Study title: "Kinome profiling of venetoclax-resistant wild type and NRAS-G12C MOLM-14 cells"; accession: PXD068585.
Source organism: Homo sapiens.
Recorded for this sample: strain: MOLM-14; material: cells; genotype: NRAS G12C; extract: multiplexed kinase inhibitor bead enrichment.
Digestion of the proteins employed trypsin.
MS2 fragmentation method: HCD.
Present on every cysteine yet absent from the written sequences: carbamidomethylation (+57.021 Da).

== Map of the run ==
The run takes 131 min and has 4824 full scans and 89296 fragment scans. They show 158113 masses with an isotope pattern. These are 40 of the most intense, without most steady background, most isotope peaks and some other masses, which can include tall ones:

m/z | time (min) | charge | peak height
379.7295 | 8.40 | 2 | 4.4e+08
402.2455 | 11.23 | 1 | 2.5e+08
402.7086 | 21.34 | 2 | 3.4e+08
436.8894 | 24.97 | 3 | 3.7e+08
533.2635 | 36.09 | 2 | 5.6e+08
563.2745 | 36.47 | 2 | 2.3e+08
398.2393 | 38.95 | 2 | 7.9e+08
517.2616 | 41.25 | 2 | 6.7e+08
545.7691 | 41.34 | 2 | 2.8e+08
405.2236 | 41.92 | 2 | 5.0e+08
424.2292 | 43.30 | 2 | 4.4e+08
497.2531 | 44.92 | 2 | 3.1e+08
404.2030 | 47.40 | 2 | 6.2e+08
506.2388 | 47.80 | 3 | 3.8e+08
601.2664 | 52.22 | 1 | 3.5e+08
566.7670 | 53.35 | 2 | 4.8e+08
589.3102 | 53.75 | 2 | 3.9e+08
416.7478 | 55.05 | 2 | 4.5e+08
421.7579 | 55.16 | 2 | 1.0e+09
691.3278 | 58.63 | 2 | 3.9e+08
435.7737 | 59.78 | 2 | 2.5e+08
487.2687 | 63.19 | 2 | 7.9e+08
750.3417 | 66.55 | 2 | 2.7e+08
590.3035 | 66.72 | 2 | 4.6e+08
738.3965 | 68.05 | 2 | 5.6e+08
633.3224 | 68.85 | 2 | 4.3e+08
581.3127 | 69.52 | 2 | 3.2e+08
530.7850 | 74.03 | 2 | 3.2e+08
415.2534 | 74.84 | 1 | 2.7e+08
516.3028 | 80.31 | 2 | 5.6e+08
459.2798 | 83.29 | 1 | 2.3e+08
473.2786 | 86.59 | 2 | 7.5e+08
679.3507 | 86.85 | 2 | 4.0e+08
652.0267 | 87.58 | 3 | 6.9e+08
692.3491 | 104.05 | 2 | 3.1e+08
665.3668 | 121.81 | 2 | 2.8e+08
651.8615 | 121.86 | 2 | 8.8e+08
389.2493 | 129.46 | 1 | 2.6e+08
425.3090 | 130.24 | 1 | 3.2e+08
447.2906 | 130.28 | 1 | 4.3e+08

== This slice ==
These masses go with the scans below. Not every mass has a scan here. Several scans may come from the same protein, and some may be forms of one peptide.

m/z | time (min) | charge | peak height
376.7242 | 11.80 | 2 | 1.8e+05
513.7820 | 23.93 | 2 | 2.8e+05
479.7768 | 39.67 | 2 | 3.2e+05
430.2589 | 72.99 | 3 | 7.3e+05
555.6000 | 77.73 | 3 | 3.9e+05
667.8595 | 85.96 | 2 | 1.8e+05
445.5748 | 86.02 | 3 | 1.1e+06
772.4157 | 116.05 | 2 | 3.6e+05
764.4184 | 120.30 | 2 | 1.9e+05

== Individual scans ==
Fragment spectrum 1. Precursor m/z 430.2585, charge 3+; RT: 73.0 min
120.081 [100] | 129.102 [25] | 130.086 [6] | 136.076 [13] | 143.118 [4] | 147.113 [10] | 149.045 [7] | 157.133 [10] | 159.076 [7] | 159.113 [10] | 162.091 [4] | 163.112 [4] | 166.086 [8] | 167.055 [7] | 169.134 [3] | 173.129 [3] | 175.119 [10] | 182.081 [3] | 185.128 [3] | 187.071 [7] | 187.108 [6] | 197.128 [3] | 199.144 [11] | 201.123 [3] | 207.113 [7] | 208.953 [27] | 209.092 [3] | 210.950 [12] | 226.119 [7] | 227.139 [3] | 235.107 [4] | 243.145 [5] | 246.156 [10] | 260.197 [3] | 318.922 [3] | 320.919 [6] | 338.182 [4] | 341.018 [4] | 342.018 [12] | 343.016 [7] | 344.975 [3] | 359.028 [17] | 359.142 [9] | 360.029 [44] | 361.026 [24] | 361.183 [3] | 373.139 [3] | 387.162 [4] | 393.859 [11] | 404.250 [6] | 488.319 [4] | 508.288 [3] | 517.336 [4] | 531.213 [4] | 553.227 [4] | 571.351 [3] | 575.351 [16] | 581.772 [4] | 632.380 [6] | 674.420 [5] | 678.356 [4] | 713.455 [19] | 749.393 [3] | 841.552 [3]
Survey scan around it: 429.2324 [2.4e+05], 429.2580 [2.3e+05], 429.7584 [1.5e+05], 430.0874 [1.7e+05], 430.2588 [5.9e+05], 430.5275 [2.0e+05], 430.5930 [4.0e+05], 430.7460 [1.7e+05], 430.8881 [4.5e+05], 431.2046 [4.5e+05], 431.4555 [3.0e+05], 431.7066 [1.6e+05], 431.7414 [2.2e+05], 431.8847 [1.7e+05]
Candidate sequences:
1) FSVNKPVIGSLK (good, 95%)
Peak assignments:
imm. F	120.08
y1-H2O	129.10
y7	713.46
y1	147.11
a2	207.11
y1-NH3	130.09
y4	404.25
b2	235.11
y5	517.34
y8	841.55
y2	260.20
y11++	571.35

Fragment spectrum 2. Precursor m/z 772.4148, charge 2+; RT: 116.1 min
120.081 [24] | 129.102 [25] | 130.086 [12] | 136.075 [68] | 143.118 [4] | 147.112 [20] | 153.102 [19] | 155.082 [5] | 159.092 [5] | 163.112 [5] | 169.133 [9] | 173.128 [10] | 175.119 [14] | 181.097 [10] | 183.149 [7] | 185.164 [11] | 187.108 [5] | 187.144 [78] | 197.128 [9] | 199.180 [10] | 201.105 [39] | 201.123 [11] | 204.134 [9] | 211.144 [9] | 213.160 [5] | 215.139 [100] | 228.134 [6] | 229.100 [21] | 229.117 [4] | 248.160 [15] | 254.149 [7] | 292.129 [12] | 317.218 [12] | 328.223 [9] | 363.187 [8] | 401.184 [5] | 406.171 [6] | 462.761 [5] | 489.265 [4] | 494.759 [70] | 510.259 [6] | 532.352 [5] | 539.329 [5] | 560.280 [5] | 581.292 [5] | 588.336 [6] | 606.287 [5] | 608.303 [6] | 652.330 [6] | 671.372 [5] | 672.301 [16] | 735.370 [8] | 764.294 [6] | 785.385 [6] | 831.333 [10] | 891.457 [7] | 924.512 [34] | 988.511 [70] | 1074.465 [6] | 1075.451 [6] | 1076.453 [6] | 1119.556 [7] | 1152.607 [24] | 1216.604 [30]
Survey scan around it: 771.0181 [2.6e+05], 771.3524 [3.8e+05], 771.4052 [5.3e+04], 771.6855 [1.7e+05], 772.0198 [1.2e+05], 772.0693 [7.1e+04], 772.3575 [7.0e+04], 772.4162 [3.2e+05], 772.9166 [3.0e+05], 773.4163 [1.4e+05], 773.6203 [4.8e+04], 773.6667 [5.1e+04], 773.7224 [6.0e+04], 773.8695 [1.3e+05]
Candidate sequences:
1) TLLPMPGVM[Oxidation]VGDIGK (firm, 99%)
Peak assignments:
b2	215.14
a2	187.14
y10++	494.76
y10	988.51
PM-CO internal	201.11
y10-CH4SO	924.51
y12	1216.60
y1-H2O	129.10
y12-CH4SO	1152.61
PM internal	229.10
y1	147.11
y1-NH3	130.09
y3	317.22
DI-CO internal	201.12
y2	204.13
b2-H2O	197.13
LP internal	211.14
b3	328.22
y7	735.37
LP-CO internal	183.15
y11	1119.56
y9	891.46
PGV internal	254.15
y6	588.34
PG internal	155.08
PGVM[Oxidation] internal	401.18
y10-CH4SO++	462.76
y7-CH4SO	671.37
y11++	560.28
y2-NH3	187.11
DI internal	229.12
y5	489.27

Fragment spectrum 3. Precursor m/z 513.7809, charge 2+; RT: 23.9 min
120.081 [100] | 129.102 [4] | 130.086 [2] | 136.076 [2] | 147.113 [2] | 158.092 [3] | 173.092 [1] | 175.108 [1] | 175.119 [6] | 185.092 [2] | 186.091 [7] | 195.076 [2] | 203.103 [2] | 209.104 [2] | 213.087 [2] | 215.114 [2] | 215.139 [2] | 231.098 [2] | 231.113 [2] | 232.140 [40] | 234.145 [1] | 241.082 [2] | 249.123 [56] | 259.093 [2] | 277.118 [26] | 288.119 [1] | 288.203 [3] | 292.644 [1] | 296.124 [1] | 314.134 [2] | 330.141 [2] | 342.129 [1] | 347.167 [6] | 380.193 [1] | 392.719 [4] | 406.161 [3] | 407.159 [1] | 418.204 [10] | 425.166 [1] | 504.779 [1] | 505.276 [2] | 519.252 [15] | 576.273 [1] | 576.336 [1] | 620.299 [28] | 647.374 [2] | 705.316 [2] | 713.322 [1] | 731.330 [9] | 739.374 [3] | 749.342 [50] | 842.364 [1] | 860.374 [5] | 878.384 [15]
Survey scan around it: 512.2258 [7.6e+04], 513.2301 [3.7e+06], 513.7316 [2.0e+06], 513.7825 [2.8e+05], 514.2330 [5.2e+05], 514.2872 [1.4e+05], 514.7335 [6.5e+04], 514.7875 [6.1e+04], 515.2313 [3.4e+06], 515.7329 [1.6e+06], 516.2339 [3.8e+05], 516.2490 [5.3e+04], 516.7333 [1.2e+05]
Candidate sequences:
1) EIHALASASK (tentative, 55%)
2) something else (tentative, 45%)
Peak assignments:
y8++	392.72
y1-H2O	129.10
y1	147.11
y1-NH3	130.09
y7	647.37
a2	215.14
y2	234.15
b3	380.19
precursor-H2O++	504.78
y6	576.34

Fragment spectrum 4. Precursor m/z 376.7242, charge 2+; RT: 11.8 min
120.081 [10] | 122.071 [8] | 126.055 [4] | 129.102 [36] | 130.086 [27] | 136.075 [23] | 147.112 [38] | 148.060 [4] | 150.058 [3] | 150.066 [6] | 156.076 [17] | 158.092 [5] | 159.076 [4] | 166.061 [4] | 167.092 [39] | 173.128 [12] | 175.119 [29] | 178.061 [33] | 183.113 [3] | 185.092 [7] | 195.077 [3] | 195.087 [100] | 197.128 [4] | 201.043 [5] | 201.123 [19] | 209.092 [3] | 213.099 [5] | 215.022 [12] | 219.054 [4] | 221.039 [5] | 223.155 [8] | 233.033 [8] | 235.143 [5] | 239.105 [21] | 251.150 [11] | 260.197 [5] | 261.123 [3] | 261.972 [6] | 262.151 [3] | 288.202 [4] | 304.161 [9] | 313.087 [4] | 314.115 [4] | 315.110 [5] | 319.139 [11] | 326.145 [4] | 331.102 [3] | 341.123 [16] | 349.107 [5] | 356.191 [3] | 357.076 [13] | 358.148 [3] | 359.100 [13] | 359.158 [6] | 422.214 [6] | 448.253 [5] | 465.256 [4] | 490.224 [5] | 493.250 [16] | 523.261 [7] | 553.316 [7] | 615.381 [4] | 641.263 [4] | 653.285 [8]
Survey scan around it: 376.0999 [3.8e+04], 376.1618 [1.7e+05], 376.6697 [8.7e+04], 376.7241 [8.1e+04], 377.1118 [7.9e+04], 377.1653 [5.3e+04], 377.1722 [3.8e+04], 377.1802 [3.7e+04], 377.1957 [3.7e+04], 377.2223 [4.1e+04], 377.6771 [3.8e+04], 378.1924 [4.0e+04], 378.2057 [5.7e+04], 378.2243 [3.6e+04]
Candidate sequences:
1) HLGNAIK (good, 95%)
Peak assignments:
y1	147.11
y1-H2O	129.10
y1-NH3	130.09
b5	493.25
b2	251.15
a2	223.16
b4	422.21
y2	260.20
y6	615.38
a5	465.26

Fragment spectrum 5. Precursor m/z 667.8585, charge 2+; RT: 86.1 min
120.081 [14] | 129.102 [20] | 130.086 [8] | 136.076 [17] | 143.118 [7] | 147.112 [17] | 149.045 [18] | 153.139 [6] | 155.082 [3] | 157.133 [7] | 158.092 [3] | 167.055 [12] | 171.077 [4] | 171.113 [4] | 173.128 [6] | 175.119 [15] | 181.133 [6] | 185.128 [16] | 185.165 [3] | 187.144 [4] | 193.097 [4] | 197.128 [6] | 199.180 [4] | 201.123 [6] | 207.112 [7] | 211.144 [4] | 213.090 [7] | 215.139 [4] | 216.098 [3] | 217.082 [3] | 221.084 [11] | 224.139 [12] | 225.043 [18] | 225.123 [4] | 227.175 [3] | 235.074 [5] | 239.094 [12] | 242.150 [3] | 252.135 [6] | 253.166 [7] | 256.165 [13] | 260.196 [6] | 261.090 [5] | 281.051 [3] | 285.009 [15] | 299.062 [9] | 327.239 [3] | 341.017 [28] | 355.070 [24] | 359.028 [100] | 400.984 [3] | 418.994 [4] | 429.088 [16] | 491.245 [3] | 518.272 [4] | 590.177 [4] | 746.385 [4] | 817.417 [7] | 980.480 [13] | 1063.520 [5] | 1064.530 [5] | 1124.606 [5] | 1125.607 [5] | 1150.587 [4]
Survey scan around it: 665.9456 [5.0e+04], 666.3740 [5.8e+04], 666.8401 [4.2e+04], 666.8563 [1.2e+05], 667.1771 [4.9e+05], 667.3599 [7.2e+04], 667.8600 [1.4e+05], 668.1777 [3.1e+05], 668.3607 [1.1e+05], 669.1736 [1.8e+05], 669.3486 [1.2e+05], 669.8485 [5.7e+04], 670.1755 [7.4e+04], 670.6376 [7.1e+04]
Candidate sequences:
1) LAAVYALDHFSK (firm, 99%)
Peak assignments:
y1-H2O	129.10
imm. Y	136.08
y1	147.11
b2	185.13
imm. F	120.08
b3	256.17
y8	980.48
y1-NH3	130.09
y7	817.42
a2	157.13
y10	1150.59
y4	518.27
y6	746.39
AAV internal	242.15

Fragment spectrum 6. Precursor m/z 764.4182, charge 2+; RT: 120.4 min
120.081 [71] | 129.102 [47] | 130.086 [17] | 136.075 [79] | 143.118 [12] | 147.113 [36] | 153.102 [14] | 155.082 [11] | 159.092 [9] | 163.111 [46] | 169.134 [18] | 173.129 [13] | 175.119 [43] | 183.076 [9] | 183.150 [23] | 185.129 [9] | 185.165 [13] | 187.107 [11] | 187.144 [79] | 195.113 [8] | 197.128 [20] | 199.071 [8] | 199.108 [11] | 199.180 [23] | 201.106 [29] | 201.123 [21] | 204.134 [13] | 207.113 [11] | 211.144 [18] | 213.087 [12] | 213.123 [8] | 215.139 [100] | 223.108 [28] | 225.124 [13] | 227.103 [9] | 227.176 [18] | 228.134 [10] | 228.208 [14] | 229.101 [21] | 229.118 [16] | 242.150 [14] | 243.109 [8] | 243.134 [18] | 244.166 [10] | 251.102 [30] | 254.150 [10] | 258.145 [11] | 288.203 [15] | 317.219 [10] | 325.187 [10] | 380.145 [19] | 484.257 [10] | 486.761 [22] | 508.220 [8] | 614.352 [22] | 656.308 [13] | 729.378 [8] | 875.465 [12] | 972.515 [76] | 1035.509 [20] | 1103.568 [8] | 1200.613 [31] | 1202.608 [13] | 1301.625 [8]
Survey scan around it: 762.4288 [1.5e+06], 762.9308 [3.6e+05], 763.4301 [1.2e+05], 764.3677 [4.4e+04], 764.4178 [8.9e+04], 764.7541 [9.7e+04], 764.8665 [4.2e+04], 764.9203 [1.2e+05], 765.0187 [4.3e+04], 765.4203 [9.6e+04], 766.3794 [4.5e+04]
Compared with scan 2, this peptide measures about 15.99 Da lighter. The peaks in common include that scan's b2, y1, y2 and y3. Moved by the same mass, divided by the ion's charge: that scan's y9 to 875.47, y10 to 972.52, y10++ to 486.76, y11 to 1103.57, y12 to 1200.61.
Candidate sequences:
1) TLLPMPGVMVGDIGK (firm, 99%)
Peak assignments:
b2	215.14
a2	187.14
y10	972.52
y1-H2O	129.10
y1	147.11
y12	1200.61
y10++	486.76
b2-H2O	197.13
y1-NH3	130.09
y2	204.13
y9	875.47
y2-NH3	187.11
PGVMV internal	484.26
y3	317.22
PGV internal	254.15
y11	1103.57

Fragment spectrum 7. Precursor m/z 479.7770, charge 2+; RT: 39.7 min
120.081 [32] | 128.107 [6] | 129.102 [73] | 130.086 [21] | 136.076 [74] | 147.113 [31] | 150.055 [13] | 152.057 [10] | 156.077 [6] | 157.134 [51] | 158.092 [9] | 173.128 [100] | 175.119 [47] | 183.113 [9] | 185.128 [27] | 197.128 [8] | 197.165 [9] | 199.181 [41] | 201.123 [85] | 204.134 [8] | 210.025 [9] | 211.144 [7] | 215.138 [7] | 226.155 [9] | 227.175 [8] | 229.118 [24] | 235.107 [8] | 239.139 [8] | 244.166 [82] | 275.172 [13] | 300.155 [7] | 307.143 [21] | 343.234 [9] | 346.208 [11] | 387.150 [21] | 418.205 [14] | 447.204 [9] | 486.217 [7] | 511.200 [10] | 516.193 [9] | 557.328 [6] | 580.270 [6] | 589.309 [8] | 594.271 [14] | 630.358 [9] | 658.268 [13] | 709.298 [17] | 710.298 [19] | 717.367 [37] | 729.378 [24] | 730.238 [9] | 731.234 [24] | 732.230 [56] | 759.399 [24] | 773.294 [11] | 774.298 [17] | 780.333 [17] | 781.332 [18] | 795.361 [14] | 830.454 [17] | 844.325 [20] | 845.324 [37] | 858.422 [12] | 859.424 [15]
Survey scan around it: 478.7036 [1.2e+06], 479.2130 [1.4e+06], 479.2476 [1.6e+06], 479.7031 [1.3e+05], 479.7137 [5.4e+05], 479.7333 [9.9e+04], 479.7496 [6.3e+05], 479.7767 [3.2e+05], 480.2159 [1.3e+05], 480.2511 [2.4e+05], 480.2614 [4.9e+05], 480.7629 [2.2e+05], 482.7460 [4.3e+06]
Candidate sequences:
1) KIQEVWR (fair, 75%)
2) something else (speculative, 25%)
Peak assignments:
y1	175.12
y5	717.37
y6	830.45
y1-NH3	158.09
y4	589.31

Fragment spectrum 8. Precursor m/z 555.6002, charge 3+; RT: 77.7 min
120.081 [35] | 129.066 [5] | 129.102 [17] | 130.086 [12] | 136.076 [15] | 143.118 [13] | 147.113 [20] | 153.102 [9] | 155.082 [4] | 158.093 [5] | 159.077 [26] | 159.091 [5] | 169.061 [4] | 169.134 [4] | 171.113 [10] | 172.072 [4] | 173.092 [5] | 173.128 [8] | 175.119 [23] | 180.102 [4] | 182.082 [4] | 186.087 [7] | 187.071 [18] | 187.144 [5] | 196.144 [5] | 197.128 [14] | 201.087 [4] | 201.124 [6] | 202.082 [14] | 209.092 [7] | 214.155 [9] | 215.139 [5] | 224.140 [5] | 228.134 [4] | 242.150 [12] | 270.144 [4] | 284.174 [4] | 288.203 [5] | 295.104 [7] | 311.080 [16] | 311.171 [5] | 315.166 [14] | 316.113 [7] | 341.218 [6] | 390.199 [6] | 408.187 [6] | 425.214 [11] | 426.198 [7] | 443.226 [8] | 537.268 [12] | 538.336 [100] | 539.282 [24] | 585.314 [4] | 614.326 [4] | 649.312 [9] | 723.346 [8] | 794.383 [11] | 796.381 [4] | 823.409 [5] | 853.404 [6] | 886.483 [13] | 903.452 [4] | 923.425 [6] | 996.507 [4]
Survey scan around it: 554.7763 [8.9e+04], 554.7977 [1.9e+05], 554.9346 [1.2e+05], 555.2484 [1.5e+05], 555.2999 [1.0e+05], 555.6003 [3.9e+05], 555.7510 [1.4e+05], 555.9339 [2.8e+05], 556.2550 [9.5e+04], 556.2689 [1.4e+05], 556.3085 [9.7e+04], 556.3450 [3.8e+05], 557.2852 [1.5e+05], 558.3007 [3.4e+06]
Candidate sequences:
1) LGQNGLDNGFAM[Oxidation]FHK (good, 90%)
Peak assignments:
imm. F	120.08
y1	147.11
y1-H2O	129.10
a2	143.12
y1-NH3	130.09
b8-H2O	794.38
b2	171.11
b2-H2O	153.10
y5	649.31
y7	853.40
y2	284.17
y6	796.38
y8-CH4SO	903.45
y5-CH4SO	585.31

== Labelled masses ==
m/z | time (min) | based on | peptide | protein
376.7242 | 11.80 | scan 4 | HLGNAIK | NUP88
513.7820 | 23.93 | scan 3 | EIHALASASK (uncertain) | ACOX3, if the peptide is right
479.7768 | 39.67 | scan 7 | KIQEVWR (uncertain) | -
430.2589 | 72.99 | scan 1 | FSVNKPVIGSLK | ACOX3
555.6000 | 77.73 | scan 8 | LGQNGLDNGFAM[Oxidation]FHK | ACOX3
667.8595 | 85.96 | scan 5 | LAAVYALDHFSK | ACOX3
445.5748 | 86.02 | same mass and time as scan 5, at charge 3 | LAAVYALDHFSK | ACOX3
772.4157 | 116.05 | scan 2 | TLLPMPGVM[Oxidation]VGDIGK | ACOX3
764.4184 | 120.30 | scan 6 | TLLPMPGVMVGDIGK | ACOX3

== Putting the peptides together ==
- Scans 1, 2, 5, 6 and 8: 4 peptides of Peroxisomal acyl-coenzyme A oxidase 3 (ACOX3, O15254). These scans cover residues 235-249, 251-265, 360-371 and 686-697 of its 700 residues. Scan 3 may belong here too.